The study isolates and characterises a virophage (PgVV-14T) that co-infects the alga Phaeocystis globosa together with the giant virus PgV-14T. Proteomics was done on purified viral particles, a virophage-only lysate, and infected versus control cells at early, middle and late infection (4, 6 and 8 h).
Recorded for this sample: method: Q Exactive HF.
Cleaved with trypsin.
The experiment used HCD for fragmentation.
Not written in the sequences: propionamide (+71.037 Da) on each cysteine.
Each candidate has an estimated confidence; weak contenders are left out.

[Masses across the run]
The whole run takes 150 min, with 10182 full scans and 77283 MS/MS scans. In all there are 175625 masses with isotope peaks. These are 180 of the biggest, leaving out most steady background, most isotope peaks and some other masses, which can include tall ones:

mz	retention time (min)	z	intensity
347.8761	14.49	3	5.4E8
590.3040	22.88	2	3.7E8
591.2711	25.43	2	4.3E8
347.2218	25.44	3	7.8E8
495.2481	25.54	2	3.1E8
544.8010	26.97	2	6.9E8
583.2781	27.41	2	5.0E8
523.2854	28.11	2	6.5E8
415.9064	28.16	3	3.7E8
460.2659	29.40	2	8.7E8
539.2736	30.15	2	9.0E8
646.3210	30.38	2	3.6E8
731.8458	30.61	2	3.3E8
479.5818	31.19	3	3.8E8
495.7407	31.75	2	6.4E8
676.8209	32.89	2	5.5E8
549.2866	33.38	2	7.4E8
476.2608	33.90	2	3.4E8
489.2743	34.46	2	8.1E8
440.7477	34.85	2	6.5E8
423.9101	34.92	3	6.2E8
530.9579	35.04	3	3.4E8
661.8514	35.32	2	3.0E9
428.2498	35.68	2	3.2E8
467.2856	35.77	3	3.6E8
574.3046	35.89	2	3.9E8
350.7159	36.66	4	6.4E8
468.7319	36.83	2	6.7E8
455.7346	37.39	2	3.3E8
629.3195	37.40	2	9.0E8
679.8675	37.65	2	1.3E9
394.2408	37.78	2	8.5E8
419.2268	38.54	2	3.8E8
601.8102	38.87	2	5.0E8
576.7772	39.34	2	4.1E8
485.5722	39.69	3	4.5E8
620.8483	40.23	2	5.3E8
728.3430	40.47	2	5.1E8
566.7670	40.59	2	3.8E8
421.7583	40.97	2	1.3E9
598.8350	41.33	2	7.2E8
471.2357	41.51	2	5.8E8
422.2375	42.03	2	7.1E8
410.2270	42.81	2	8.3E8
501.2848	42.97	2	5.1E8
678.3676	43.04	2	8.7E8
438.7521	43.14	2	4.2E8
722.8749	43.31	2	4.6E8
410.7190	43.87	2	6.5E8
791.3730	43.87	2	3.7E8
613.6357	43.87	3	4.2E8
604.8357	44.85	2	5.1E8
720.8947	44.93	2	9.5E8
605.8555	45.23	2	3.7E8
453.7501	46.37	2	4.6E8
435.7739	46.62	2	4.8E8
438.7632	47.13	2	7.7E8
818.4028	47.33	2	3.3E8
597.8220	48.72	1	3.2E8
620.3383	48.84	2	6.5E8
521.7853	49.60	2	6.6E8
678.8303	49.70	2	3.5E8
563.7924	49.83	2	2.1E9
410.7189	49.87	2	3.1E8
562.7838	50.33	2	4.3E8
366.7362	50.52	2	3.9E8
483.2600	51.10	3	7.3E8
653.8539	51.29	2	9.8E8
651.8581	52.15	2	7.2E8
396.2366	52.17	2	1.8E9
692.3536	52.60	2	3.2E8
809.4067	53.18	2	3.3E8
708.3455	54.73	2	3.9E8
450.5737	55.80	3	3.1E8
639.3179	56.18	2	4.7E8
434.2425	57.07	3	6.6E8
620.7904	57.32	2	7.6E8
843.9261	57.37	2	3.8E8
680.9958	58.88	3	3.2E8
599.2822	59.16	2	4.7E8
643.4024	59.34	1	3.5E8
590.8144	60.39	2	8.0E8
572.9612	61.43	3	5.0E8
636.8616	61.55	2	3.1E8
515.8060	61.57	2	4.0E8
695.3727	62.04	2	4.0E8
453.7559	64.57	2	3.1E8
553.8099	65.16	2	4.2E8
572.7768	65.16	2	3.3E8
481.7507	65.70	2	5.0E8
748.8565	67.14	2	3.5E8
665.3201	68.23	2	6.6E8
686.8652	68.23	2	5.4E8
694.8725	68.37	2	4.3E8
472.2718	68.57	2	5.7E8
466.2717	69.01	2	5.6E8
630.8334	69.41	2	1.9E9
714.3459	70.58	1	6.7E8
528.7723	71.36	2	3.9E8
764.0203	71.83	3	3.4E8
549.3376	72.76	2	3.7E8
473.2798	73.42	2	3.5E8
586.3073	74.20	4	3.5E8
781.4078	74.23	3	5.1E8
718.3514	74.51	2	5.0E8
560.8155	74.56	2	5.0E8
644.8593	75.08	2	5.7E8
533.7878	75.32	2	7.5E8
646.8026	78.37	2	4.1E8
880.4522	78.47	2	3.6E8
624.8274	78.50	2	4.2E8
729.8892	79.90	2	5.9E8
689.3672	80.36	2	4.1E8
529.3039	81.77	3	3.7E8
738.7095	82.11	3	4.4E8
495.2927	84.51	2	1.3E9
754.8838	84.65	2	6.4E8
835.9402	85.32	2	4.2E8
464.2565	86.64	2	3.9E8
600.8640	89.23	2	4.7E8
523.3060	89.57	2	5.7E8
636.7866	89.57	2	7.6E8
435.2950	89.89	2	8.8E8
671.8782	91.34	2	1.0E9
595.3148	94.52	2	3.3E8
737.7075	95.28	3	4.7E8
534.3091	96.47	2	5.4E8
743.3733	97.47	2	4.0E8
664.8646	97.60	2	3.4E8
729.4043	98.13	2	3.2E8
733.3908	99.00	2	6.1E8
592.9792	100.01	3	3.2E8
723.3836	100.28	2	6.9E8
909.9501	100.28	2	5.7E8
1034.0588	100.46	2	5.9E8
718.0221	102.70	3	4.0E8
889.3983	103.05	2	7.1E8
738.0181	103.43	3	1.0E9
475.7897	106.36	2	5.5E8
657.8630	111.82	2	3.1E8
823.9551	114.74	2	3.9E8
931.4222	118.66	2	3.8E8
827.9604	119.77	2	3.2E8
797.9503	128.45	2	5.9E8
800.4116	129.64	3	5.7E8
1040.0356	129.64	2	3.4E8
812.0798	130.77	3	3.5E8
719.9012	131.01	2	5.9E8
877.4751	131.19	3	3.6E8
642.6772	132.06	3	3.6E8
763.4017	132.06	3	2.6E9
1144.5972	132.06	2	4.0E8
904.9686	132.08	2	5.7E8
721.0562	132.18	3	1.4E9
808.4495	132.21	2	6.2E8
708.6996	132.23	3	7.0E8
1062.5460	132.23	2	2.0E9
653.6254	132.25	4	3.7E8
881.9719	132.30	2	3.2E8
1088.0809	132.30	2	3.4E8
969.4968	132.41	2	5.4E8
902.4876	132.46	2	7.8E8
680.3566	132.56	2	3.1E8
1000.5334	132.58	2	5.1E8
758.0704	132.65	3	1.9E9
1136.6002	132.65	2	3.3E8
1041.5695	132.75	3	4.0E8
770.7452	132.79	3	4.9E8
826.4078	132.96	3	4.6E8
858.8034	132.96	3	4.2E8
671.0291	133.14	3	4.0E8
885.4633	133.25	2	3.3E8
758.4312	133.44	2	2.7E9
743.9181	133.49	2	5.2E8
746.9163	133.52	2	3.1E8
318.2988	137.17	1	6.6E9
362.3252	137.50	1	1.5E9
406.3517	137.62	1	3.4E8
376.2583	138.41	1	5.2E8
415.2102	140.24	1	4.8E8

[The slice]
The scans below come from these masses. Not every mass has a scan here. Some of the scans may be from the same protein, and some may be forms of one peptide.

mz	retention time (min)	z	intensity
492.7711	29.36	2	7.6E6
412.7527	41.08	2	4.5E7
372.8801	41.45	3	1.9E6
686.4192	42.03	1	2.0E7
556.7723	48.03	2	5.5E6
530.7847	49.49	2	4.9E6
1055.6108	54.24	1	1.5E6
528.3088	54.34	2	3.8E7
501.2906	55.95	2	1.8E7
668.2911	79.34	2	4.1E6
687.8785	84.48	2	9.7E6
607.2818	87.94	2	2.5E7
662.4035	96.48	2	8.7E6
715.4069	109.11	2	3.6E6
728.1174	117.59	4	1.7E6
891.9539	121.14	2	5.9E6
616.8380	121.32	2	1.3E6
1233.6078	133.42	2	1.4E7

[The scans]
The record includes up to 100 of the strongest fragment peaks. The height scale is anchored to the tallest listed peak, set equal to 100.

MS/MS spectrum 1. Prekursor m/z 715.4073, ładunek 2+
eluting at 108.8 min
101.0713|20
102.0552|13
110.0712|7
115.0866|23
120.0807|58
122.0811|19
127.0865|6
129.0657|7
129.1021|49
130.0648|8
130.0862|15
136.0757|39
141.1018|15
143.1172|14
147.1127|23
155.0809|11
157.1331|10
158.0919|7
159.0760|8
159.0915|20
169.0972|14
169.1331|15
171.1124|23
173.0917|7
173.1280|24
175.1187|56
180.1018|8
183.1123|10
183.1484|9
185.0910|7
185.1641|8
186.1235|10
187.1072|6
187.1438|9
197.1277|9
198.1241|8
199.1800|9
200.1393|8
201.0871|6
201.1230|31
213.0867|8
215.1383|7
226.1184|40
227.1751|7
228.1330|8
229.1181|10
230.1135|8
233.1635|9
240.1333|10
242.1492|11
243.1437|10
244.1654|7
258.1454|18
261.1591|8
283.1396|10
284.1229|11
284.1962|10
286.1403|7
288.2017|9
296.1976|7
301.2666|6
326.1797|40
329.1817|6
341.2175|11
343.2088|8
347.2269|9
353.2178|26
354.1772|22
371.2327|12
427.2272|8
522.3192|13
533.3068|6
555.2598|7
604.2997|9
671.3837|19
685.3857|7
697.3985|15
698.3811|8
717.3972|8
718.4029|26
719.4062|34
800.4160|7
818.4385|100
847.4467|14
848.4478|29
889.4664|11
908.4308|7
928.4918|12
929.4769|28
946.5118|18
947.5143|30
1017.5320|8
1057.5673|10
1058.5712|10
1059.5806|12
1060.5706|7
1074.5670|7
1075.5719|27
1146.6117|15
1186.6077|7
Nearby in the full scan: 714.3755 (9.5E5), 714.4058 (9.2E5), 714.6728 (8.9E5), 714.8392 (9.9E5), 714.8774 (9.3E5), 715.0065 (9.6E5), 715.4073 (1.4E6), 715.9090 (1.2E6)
Peak identities: {"101.07": "Imm-Q", "129.10": "y1-H2O", "130.09": "y1-NH3", "143.12": "a2", "147.11": "y1", "159.09": "Imm-W", "171.11": "b2", "240.13": "int. GLS-H2O", "258.15": "int. GLS", "284.20": "b3", "286.14": "int. PTS", "329.18": "int. SLQ", "347.23": "y3", "353.22": "b4-H2O", "533.31": "y4", "818.44": "y7", "928.49": "y8-H2O", "929.48": "y8-NH3", "1059.58": "y9", "1146.61": "y10"}
Peptide: LGLSLQPTSWTVK
Posterior probability: 99%

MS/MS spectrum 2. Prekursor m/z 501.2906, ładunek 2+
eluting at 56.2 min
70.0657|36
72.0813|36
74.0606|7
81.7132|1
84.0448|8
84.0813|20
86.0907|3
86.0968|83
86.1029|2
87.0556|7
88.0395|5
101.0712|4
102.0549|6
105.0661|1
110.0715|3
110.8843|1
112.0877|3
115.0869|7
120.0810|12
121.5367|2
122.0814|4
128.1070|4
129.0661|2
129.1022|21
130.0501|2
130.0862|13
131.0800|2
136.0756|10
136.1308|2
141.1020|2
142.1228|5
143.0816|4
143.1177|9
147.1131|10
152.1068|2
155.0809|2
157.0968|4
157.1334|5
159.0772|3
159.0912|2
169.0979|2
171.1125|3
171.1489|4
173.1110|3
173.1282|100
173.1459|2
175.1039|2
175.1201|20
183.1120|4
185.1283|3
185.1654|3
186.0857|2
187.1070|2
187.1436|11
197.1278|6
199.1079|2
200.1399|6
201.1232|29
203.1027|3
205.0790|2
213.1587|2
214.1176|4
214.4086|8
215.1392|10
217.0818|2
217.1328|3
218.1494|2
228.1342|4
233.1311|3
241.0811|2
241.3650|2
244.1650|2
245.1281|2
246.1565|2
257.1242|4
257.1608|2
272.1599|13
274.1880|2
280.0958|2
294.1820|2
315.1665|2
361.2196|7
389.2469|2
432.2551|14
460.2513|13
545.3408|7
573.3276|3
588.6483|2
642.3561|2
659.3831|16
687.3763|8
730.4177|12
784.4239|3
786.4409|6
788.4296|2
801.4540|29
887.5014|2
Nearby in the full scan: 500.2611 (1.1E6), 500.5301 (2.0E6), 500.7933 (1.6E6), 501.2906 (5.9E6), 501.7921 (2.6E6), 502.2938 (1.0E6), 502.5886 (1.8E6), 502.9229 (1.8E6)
Peak identities: {"72.08": "Imm-V", "86.10": "Imm-L/I", "87.06": "Imm-N", "112.09": "Imm-R-NH3", "115.09": "int. AA-CO", "131.08": "int. AS-CO", "143.08": "int. AA", "157.13": "int. IA-CO", "159.08": "int. AS", "169.10": "int. SV-H2O", "173.13": "a2", "175.12": "y1", "183.11": "b2-H2O", "185.13": "int. IA", "186.09": "int. AN", "187.11": "int. SV", "200.14": "int. NL-CO", "201.12": "b2", "228.13": "int. NL", "244.17": "a3", "257.12": "int. AAN", "257.16": "y2-NH3", "272.16": "b3", "274.19": "y2", "361.22": "y3", "432.26": "y4", "545.34": "y5", "642.36": "y6-NH3", "659.38": "y6", "730.42": "y7", "784.42": "y8-NH3", "801.45": "y8"}
Peptide: SIAANLASVR
Posterior probability: 99%

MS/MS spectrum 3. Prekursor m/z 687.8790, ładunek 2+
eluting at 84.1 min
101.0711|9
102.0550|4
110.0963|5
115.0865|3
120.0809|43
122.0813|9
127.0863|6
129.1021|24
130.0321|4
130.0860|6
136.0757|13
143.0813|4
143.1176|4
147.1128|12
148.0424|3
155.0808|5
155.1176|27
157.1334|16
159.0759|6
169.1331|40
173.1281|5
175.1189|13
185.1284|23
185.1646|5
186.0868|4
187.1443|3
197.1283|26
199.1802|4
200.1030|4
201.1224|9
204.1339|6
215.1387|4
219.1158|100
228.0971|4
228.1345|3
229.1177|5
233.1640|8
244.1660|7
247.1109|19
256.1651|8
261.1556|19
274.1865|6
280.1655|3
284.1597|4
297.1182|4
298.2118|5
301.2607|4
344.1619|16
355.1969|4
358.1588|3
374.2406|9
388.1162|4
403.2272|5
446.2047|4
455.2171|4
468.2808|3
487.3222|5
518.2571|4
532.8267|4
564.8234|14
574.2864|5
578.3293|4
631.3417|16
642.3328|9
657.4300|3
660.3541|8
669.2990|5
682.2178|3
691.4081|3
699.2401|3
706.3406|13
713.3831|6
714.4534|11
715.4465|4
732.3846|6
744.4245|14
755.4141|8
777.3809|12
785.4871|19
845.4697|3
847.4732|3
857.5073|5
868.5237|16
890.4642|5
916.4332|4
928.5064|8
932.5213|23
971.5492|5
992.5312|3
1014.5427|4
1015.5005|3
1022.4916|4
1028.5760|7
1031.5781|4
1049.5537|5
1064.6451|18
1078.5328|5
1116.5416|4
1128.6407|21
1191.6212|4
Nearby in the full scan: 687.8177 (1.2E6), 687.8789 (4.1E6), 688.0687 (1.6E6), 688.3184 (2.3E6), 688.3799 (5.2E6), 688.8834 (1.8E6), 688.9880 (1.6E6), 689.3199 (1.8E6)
Peak identities: {"129.10": "y1-H2O", "130.09": "y1-NH3", "147.11": "y1", "186.09": "int. AGG", "204.13": "y2", "219.12": "a2", "228.13": "int. GGL", "247.11": "b2", "261.16": "y3", "280.17": "b3-CH4SO", "344.16": "b3", "374.24": "y4", "487.32": "y5", "532.83": "y12-CH4SO 2+", "564.82": "y12 2+", "657.43": "y7", "714.45": "y8", "785.49": "y9", "868.52": "y10-CH4SO", "932.52": "y10", "1031.58": "y11", "1064.65": "y12-CH4SO", "1128.64": "y12"}
Peptide: M[Oxidation]VPVM[Oxidation]AGGLLLGGK
Posterior probability: 99%

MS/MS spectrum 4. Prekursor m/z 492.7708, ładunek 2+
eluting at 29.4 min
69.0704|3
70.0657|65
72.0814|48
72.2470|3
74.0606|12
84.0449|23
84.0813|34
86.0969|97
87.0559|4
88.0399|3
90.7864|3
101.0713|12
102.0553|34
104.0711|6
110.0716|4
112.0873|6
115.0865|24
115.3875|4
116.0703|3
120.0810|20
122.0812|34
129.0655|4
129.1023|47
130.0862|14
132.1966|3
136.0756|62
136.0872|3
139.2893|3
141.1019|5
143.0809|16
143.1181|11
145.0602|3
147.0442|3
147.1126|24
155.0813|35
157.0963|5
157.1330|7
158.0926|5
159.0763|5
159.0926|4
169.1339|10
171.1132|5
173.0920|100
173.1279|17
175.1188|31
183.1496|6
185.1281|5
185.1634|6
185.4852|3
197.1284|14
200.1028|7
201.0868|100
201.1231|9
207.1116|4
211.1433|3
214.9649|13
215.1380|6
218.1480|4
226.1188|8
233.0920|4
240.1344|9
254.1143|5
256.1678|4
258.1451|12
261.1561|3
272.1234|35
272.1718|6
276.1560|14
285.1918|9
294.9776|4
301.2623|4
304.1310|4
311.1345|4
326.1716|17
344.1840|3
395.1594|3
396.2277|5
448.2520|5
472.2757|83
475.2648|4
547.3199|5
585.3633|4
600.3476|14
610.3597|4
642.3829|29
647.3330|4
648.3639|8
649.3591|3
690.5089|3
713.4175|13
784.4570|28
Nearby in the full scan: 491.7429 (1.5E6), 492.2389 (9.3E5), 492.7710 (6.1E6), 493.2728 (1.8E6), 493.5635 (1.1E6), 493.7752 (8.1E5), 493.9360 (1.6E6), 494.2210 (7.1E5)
Peak identities: {"70.07": "Imm-P", "72.08": "Imm-V", "84.04": "Imm-E-H2O", "84.08": "Imm-K-NH3", "86.10": "Imm-L/I", "101.07": "int. AG-CO", "102.06": "Imm-E", "115.09": "int. AA-CO", "129.07": "int. AG", "129.10": "y1-H2O", "130.09": "y1-NH3", "143.08": "int. AA", "143.12": "int. GL-CO", "147.11": "y1", "169.13": "int. PV-CO", "171.11": "int. GL", "173.09": "a2", "183.15": "int. LP-CO", "197.13": "int. PV", "200.10": "int. AAG", "201.09": "b2", "211.14": "int. LP", "254.11": "b3-H2O", "258.15": "y2-H2O", "272.12": "b3", "276.16": "y2", "326.17": "int. PVE", "448.25": "y9-H2O 2+", "472.28": "y4", "585.36": "y5", "642.38": "y6", "713.42": "y7", "784.46": "y8"}
Peptide: AEAAGLPVEK
Posterior probability: 99%

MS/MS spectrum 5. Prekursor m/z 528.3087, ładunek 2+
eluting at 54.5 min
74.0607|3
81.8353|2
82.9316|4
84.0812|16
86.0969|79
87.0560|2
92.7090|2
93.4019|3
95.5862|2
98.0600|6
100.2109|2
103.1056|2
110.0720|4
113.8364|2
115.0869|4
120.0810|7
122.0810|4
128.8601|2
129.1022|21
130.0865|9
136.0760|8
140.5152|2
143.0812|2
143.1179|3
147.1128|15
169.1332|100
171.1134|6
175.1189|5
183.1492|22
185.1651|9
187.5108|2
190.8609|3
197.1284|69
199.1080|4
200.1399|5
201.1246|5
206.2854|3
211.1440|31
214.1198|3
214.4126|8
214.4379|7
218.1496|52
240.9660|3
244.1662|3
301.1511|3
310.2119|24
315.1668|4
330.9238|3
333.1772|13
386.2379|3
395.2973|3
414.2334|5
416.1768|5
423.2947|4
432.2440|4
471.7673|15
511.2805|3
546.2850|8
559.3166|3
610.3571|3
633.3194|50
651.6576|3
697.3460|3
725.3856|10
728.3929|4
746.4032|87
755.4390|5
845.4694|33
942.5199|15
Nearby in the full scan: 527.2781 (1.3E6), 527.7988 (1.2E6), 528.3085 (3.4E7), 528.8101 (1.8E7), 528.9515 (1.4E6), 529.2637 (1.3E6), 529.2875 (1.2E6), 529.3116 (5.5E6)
Peak identities: {"86.10": "Imm-L/I", "169.13": "int. PV-CO", "175.12": "y1", "183.15": "a2", "197.13": "int. PV", "211.14": "b2", "310.21": "b3", "414.23": "y7-H2O 2+", "423.29": "b4", "471.77": "y8 2+", "633.32": "y5", "728.39": "y6-H2O", "746.40": "y6", "845.47": "y7", "942.52": "y8"}
Peptide: LPVLESELR
Posterior probability: 95%

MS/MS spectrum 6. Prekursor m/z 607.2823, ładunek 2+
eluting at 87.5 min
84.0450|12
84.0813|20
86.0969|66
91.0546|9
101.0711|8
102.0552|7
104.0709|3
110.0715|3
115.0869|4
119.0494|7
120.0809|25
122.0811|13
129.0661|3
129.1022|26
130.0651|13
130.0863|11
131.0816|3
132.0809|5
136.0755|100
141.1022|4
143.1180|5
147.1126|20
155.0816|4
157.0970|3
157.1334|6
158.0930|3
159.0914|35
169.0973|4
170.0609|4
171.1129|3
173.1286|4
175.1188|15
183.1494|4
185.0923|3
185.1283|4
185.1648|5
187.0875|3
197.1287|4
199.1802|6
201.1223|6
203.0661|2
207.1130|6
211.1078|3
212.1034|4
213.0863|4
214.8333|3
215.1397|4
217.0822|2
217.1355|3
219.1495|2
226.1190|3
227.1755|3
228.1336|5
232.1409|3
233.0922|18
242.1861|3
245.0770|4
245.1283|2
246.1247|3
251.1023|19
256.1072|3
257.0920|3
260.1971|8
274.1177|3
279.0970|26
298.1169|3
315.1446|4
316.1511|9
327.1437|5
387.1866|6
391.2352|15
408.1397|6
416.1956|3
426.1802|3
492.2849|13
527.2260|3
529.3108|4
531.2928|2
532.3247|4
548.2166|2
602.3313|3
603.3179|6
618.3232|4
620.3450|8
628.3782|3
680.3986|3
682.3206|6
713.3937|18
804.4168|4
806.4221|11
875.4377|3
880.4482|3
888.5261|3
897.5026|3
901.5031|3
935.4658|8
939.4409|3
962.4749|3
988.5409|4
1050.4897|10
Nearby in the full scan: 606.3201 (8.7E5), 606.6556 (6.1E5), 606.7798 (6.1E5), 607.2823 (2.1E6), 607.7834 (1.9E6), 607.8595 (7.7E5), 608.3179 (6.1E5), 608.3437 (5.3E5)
Peak identities: {"84.08": "Imm-K-NH3", "120.08": "Imm-F", "129.10": "y1-H2O", "130.09": "y1-NH3", "147.11": "y1", "159.09": "Imm-W", "246.12": "a2", "256.11": "b2-H2O", "274.12": "b2", "327.14": "b3-H2O", "391.24": "y3", "531.29": "y5-CH4SO", "618.32": "y6-CH4SO", "682.32": "y6", "875.44": "y8-CH4SO", "939.44": "y8", "962.47": "y9-CH4SO"}
Peptide: WSAWSGM[Oxidation]PFK picked at isotope +1
Posterior probability: 45%

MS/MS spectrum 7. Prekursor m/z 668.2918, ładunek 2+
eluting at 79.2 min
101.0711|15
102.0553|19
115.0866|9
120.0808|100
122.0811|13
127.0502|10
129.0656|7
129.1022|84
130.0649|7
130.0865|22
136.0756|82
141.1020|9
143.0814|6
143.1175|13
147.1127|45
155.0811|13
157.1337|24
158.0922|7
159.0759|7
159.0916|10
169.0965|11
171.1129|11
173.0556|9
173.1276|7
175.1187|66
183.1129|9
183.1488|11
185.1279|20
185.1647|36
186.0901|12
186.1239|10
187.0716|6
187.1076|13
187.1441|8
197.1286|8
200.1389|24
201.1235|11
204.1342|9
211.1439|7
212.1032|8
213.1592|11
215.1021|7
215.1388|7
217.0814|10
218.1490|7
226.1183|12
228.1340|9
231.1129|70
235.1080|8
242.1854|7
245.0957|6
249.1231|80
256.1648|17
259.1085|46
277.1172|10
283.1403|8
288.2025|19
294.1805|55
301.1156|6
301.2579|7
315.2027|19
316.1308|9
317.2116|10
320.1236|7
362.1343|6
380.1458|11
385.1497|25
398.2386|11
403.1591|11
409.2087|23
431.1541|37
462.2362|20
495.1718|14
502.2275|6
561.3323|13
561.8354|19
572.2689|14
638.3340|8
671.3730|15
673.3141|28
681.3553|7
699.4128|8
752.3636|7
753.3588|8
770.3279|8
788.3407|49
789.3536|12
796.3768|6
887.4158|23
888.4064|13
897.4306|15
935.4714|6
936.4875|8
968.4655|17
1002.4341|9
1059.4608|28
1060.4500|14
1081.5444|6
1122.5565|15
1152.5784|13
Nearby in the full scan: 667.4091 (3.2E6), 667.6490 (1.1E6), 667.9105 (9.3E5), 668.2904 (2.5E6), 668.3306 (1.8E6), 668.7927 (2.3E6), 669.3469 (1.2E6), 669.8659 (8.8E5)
Peak identities: {"102.06": "a1", "120.08": "Imm-F", "129.10": "y1-H2O", "130.09": "y1-NH3", "136.08": "Imm-Y", "147.11": "y1", "249.12": "a2", "259.11": "b2-H2O", "277.12": "b2", "294.18": "y2", "316.13": "b3-H2O", "320.12": "int. FGD", "362.13": "int. DTY-H2O", "380.15": "int. DTY", "409.21": "y3", "431.15": "b4-H2O", "495.17": "int. DTYD", "572.27": "y4", "673.31": "y5", "770.33": "y6-H2O", "788.34": "y6", "887.42": "y7", "1002.43": "y8", "1059.46": "y9"}
Peptide: EFGDVDTYDFK
Posterior probability: 99%

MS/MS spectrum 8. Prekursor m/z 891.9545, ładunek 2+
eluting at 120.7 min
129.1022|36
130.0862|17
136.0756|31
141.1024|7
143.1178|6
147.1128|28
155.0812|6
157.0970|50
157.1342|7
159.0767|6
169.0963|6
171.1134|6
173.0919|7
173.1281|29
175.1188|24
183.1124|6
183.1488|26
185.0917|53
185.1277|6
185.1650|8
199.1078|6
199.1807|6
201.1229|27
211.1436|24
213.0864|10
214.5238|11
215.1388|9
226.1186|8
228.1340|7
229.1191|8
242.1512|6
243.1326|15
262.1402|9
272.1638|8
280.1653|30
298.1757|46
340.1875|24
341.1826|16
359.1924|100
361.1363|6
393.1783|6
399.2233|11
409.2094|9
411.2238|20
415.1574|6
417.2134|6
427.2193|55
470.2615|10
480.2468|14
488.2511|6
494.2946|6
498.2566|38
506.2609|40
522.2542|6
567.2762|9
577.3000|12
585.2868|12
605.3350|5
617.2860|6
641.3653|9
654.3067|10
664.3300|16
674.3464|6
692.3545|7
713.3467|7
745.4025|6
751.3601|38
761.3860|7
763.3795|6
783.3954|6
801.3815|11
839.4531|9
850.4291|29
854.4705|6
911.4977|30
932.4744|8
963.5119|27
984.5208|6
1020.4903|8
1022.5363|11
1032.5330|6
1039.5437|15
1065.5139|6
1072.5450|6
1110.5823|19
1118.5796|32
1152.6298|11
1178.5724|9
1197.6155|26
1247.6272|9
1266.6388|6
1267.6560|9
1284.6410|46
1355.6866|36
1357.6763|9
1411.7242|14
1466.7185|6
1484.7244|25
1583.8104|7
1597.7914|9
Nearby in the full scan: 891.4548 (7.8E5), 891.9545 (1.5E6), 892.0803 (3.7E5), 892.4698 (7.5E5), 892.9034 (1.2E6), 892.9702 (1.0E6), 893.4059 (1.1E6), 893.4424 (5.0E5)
Peak identities: no assignments
Peptide: none found
Several fragments fit a peptide of similar m/z: SPLEASSFIVSSAFPDK [z=2] - y1 147.11, b2 185.09, y2 262.14, b3 298.18, y3 359.19, b4 427.22, b5 498.26, y4 506.26, y5 577.30, b6 585.29, y6 664.33, y7 751.36, y8 850.43, b9 932.47, y9 963.51, y10 1110.58, b11 1118.58, y11 1197.62, y12 1284.64, y13 1355.69, y14 1484.72

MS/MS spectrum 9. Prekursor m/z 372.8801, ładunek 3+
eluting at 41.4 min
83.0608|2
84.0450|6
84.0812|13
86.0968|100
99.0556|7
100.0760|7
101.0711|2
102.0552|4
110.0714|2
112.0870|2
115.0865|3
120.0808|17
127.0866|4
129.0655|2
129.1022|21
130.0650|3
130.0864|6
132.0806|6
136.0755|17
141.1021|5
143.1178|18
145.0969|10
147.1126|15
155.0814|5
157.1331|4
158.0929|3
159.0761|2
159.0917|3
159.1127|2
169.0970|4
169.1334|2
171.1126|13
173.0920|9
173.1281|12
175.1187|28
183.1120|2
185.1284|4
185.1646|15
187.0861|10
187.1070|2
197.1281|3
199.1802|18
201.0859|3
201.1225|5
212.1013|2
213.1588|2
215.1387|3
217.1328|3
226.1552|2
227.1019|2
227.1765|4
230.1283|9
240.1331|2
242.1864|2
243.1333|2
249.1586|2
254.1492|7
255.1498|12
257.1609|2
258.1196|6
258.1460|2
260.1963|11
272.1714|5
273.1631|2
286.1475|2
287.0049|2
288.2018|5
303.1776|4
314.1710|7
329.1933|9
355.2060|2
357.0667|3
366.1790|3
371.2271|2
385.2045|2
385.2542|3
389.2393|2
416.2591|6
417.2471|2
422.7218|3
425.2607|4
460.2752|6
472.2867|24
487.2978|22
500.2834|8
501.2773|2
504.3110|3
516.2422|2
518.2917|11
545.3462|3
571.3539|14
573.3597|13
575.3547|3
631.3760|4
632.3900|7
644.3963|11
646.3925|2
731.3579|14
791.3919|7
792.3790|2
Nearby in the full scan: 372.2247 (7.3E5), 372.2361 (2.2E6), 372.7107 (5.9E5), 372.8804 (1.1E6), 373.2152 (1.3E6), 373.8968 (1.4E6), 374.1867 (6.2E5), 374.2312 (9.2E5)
Peak identities: no assignments
Peptide: no reliable match

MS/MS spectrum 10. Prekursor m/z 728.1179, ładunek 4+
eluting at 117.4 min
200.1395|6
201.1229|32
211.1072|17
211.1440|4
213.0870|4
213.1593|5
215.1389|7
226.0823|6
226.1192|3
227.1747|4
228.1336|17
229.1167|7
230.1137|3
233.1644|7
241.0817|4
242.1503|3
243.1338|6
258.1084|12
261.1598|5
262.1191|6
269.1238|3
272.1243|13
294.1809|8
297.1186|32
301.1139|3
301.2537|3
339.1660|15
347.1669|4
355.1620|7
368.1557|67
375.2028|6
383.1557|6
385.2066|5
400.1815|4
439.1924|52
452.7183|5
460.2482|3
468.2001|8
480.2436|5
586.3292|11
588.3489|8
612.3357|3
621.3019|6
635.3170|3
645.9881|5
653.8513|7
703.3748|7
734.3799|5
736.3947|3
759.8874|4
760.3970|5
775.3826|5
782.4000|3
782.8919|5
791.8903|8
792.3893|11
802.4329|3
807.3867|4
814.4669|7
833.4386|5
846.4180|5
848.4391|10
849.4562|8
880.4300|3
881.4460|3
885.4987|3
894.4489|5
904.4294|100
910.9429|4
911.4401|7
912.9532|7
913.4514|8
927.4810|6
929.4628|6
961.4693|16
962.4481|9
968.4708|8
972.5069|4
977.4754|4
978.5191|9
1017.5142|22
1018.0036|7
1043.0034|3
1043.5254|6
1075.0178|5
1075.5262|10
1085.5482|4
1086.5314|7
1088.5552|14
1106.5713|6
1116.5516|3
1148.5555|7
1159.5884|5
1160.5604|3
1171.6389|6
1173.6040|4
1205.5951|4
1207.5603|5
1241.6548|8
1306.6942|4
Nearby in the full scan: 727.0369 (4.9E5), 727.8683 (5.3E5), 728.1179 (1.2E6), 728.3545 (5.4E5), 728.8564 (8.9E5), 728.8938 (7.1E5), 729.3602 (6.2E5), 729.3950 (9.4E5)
Peak identities: {"200.14": "a2", "211.11": "b2-NH3", "228.13": "b2", "347.17": "y3", "383.16": "b4-NH3", "400.18": "b4", "460.25": "y4", "588.35": "y5", "612.34": "b6", "703.37": "y6", "802.43": "y7", "846.42": "y14 2+", "910.94": "y15 2+", "911.44": "y15 2+ M+1", "929.46": "y16-CH4SO 2+", "961.47": "y16 2+", "1018.00": "y17 2+", "1075.02": "y18 2+", "1075.53": "y18 2+ M+1", "1148.56": "y19 2+", "1160.56": "b20 2+", "1207.56": "y10"}
Peptide: VQGDVLFNLTEENLKEM[Oxidation]EVDKIGDR picked at isotope +2
Posterior probability: 90%

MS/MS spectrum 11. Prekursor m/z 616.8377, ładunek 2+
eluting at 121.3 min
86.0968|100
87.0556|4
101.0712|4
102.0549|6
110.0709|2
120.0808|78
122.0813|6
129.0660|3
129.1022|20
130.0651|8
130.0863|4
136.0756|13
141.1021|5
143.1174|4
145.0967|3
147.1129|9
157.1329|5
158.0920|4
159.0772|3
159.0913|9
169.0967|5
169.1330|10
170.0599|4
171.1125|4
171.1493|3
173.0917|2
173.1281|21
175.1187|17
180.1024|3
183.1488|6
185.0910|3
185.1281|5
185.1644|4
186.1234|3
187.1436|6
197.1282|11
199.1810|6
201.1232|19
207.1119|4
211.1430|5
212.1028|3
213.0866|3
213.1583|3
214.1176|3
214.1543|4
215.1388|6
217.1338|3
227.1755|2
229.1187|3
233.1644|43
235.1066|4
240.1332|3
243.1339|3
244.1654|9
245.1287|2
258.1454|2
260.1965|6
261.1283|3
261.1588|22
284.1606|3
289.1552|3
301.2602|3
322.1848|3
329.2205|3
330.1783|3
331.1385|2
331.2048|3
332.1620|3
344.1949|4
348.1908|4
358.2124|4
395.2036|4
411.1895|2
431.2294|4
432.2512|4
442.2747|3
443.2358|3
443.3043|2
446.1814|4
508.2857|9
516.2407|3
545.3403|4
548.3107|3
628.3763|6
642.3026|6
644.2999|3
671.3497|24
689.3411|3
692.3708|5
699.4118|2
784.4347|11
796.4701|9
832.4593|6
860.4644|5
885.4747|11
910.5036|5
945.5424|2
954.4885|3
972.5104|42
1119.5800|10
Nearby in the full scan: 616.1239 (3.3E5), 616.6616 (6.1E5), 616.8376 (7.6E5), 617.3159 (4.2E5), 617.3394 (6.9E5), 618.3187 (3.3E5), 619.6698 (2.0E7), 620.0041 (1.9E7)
Peak identities: {"86.10": "Imm-L/I", "120.08": "Imm-F", "136.08": "Imm-Y", "158.09": "y1-NH3", "175.12": "y1", "187.14": "int. TL-CO", "197.13": "int. TL-H2O", "207.11": "int. FS-CO", "215.14": "int. TL", "233.16": "a2", "235.11": "int. FS", "261.16": "b2", "322.18": "y2", "330.18": "b3-H2O", "348.19": "b3", "431.23": "b4-H2O", "508.29": "y4", "671.35": "y5", "784.43": "y6", "885.47": "y7", "972.51": "y8", "1119.58": "y9"}
Peptide: IFSTLYSVFR
Posterior probability: 99%

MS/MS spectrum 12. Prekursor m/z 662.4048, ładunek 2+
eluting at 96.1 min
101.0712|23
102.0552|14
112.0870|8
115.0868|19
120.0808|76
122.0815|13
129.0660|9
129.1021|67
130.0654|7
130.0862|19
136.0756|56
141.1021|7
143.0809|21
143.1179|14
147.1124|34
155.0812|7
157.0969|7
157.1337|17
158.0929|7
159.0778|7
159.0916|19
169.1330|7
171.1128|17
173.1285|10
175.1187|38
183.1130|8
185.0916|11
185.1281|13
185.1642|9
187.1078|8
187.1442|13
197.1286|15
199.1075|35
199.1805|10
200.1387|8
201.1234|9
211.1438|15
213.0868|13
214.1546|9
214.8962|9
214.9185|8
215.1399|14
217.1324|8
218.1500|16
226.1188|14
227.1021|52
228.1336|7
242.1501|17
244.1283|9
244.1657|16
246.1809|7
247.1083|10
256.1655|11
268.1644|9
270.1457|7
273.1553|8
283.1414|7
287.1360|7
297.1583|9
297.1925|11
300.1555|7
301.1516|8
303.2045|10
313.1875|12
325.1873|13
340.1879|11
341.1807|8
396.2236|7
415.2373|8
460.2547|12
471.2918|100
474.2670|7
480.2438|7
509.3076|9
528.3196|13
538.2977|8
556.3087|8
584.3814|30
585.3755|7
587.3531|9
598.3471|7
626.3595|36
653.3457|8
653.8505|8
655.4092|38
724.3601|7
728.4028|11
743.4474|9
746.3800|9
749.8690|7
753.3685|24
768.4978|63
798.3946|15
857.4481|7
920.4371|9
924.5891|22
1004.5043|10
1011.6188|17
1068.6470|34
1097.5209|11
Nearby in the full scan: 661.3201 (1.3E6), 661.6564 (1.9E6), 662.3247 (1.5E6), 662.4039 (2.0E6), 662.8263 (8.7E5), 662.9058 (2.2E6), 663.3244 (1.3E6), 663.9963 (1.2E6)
Peak identities: {"115.09": "a2", "129.10": "y1-H2O", "130.09": "y1-NH3", "143.08": "b2", "147.11": "y1", "226.12": "int. PAG", "228.13": "int. AGV", "242.15": "int. ALG", "244.13": "int. SGV", "246.18": "y2", "256.17": "b3", "301.15": "int. GSGV", "303.20": "y3", "313.19": "b4", "325.19": "int. PAGV", "471.29": "y5", "538.30": "b7-H2O", "556.31": "b7", "584.38": "y6", "655.41": "y7", "768.50": "y8", "924.59": "y10", "1011.62": "y11", "1068.65": "y12"}
Peptide: AALGSGVLALPAGVK
Posterior probability: 99%

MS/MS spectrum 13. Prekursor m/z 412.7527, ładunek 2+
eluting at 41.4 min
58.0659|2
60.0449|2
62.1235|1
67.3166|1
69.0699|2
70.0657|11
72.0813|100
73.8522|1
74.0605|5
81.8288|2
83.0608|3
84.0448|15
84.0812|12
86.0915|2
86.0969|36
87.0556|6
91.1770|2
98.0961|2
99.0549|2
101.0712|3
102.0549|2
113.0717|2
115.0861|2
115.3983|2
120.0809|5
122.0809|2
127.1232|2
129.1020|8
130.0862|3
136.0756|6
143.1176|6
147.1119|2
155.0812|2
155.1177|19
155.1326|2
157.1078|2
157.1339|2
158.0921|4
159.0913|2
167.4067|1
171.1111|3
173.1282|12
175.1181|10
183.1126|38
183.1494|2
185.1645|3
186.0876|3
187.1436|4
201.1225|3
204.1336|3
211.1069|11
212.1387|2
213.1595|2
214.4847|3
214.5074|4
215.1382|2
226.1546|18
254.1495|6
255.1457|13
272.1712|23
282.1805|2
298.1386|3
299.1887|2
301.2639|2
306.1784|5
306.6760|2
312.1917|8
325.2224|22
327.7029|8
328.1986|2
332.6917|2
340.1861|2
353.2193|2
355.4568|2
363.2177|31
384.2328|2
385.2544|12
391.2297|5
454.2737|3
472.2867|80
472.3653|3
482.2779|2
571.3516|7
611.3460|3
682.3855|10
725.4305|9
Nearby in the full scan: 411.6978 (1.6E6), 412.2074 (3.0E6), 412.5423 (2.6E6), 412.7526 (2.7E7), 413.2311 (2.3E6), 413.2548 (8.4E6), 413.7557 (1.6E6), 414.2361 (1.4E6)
Peak identities: no assignments
Peptide: no reliable match

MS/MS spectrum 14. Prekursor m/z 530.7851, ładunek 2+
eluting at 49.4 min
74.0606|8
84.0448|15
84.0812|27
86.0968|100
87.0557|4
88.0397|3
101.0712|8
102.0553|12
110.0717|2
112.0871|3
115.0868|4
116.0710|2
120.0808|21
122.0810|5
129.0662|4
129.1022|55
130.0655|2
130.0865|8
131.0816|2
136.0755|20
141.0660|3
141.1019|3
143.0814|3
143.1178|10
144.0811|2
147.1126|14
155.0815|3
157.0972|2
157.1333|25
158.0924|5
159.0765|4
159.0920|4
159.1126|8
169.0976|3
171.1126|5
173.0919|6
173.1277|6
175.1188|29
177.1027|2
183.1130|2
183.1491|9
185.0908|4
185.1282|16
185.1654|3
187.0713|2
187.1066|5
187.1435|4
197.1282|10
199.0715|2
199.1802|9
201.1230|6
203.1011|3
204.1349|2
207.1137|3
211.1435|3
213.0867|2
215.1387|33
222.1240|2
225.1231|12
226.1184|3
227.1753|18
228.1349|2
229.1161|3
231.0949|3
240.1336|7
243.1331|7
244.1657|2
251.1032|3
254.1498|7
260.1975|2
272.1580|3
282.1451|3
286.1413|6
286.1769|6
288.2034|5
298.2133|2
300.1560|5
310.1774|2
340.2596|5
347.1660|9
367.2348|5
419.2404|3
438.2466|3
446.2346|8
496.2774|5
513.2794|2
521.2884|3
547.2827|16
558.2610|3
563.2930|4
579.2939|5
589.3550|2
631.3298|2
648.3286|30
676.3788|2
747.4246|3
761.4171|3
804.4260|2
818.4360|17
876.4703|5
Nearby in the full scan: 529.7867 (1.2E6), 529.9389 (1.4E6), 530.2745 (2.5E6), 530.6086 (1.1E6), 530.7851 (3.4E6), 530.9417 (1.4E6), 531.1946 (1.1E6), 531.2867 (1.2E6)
Peak identities: {"74.06": "Imm-T", "84.04": "Imm-E-H2O", "86.10": "Imm-L/I", "88.04": "Imm-D", "102.06": "a1", "112.09": "Imm-R-NH3", "158.09": "y1-NH3", "175.12": "y1", "215.14": "a2", "225.12": "b2-H2O", "243.13": "b2", "272.16": "a3", "282.15": "b3-H2O", "300.16": "b3", "347.17": "y3", "446.23": "y4", "496.28": "b5-H2O", "547.28": "y5", "648.33": "y6", "761.42": "y7", "818.44": "y8"}
Peptide: ELGLTTVGDR
Posterior probability: 99%

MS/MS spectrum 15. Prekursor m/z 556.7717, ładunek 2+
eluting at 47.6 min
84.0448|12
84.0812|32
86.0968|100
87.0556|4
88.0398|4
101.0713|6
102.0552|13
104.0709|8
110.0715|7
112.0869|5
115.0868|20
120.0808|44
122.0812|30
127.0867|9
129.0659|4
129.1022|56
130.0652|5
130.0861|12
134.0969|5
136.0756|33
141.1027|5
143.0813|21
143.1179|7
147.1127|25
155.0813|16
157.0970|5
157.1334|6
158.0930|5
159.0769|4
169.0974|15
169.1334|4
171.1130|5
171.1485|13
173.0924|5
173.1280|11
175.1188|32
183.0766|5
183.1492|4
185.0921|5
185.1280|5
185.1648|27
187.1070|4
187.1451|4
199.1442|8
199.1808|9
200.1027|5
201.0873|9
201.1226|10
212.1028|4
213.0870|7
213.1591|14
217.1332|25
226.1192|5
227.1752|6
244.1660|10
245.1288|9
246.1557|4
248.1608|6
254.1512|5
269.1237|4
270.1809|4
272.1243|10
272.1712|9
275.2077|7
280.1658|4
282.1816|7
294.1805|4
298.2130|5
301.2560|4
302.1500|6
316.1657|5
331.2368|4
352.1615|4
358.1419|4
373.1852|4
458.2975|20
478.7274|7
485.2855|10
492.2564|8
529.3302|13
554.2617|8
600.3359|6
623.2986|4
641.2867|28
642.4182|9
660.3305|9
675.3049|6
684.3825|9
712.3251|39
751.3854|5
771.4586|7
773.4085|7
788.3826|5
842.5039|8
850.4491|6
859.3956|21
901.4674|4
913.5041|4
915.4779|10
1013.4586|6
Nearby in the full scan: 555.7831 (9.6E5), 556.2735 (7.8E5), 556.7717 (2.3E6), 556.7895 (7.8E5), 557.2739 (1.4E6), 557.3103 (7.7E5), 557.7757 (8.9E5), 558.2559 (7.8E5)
Peak identities: {"84.04": "Imm-E-H2O", "102.06": "Imm-E", "112.09": "Imm-R-NH3", "120.08": "Imm-F", "129.10": "a2", "136.08": "Imm-Y", "157.10": "b2", "158.09": "y1-NH3", "175.12": "y1", "254.15": "b3", "302.15": "int. GPF", "316.17": "int. PFA", "373.19": "int. GPFA", "478.73": "y8 2+", "554.26": "y4", "641.29": "y5", "712.33": "y6", "859.40": "y7", "1013.46": "y9"}
Peptide: VGPFASSYER
Posterior probability: 99%

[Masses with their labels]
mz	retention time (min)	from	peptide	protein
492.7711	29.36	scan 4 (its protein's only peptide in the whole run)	AEAAGLPVEK	SEC63 domain-containing protein (A0A7S0ES92) (rests on one peptide)
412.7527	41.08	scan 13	unassigned	-
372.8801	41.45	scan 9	unassigned	-
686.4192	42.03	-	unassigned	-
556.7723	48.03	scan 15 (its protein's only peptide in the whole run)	VGPFASSYER	Uncharacterized protein (A0A7S0HJH3) (rests on one peptide)
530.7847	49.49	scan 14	ELGLTTVGDR	SAM domain-containing protein (A0A7S0NDD8)
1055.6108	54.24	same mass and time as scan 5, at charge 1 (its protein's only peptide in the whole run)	LPVLESELR	Uncharacterized protein (A0A7S0HEE7) (rests on one peptide)
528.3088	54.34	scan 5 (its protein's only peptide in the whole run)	LPVLESELR	Uncharacterized protein (A0A7S0HEE7) (rests on one peptide)
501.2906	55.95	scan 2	SIAANLASVR	SAM domain-containing protein (A0A7S0NDD8)
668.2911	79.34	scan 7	EFGDVDTYDFK	SAM domain-containing protein (A0A7S0NDD8)
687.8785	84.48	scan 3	M[Oxidation]VPVM[Oxidation]AGGLLLGGK	Uncharacterized protein (A0A7S0ER98)
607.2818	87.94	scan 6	WSAWSGM[Oxidation]PFK picked at isotope +1 (only a guess)	SAM domain-containing protein (A0A7S0NDD8), if the peptide is right
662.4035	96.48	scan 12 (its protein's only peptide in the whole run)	AALGSGVLALPAGVK	Amino acid transporter transmembrane domain-containing protein (A0A7S0I4N6) (rests on one peptide)
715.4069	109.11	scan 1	LGLSLQPTSWTVK	SAM domain-containing protein (A0A7S0NDD8)
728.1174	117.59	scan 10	VQGDVLFNLTEENLKEM[Oxidation]EVDKIGDR picked at isotope +2	SAM domain-containing protein (A0A7S0NDD8)
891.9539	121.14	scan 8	unassigned	-
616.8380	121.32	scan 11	IFSTLYSVFR	Uncharacterized protein (A0A7S0ER98)
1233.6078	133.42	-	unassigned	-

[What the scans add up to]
- Scans 1, 2, 7, 10 and 14: 5 peptides of SAM domain-containing protein (PANT1444_LOCUS18436, A0A7S0NDD8, Phaeocystis antarctica). These scans cover residues 112-122, 180-189, 247-256, 292-304 and 327-351 of its 386 residues. Scan 6 may belong here too.
- Scans 3 and 11: 2 peptides of Uncharacterized protein (PANT1444_LOCUS11503, A0A7S0ER98, Phaeocystis antarctica). These scans cover residues 112-125 and 279-288 of its 352 residues.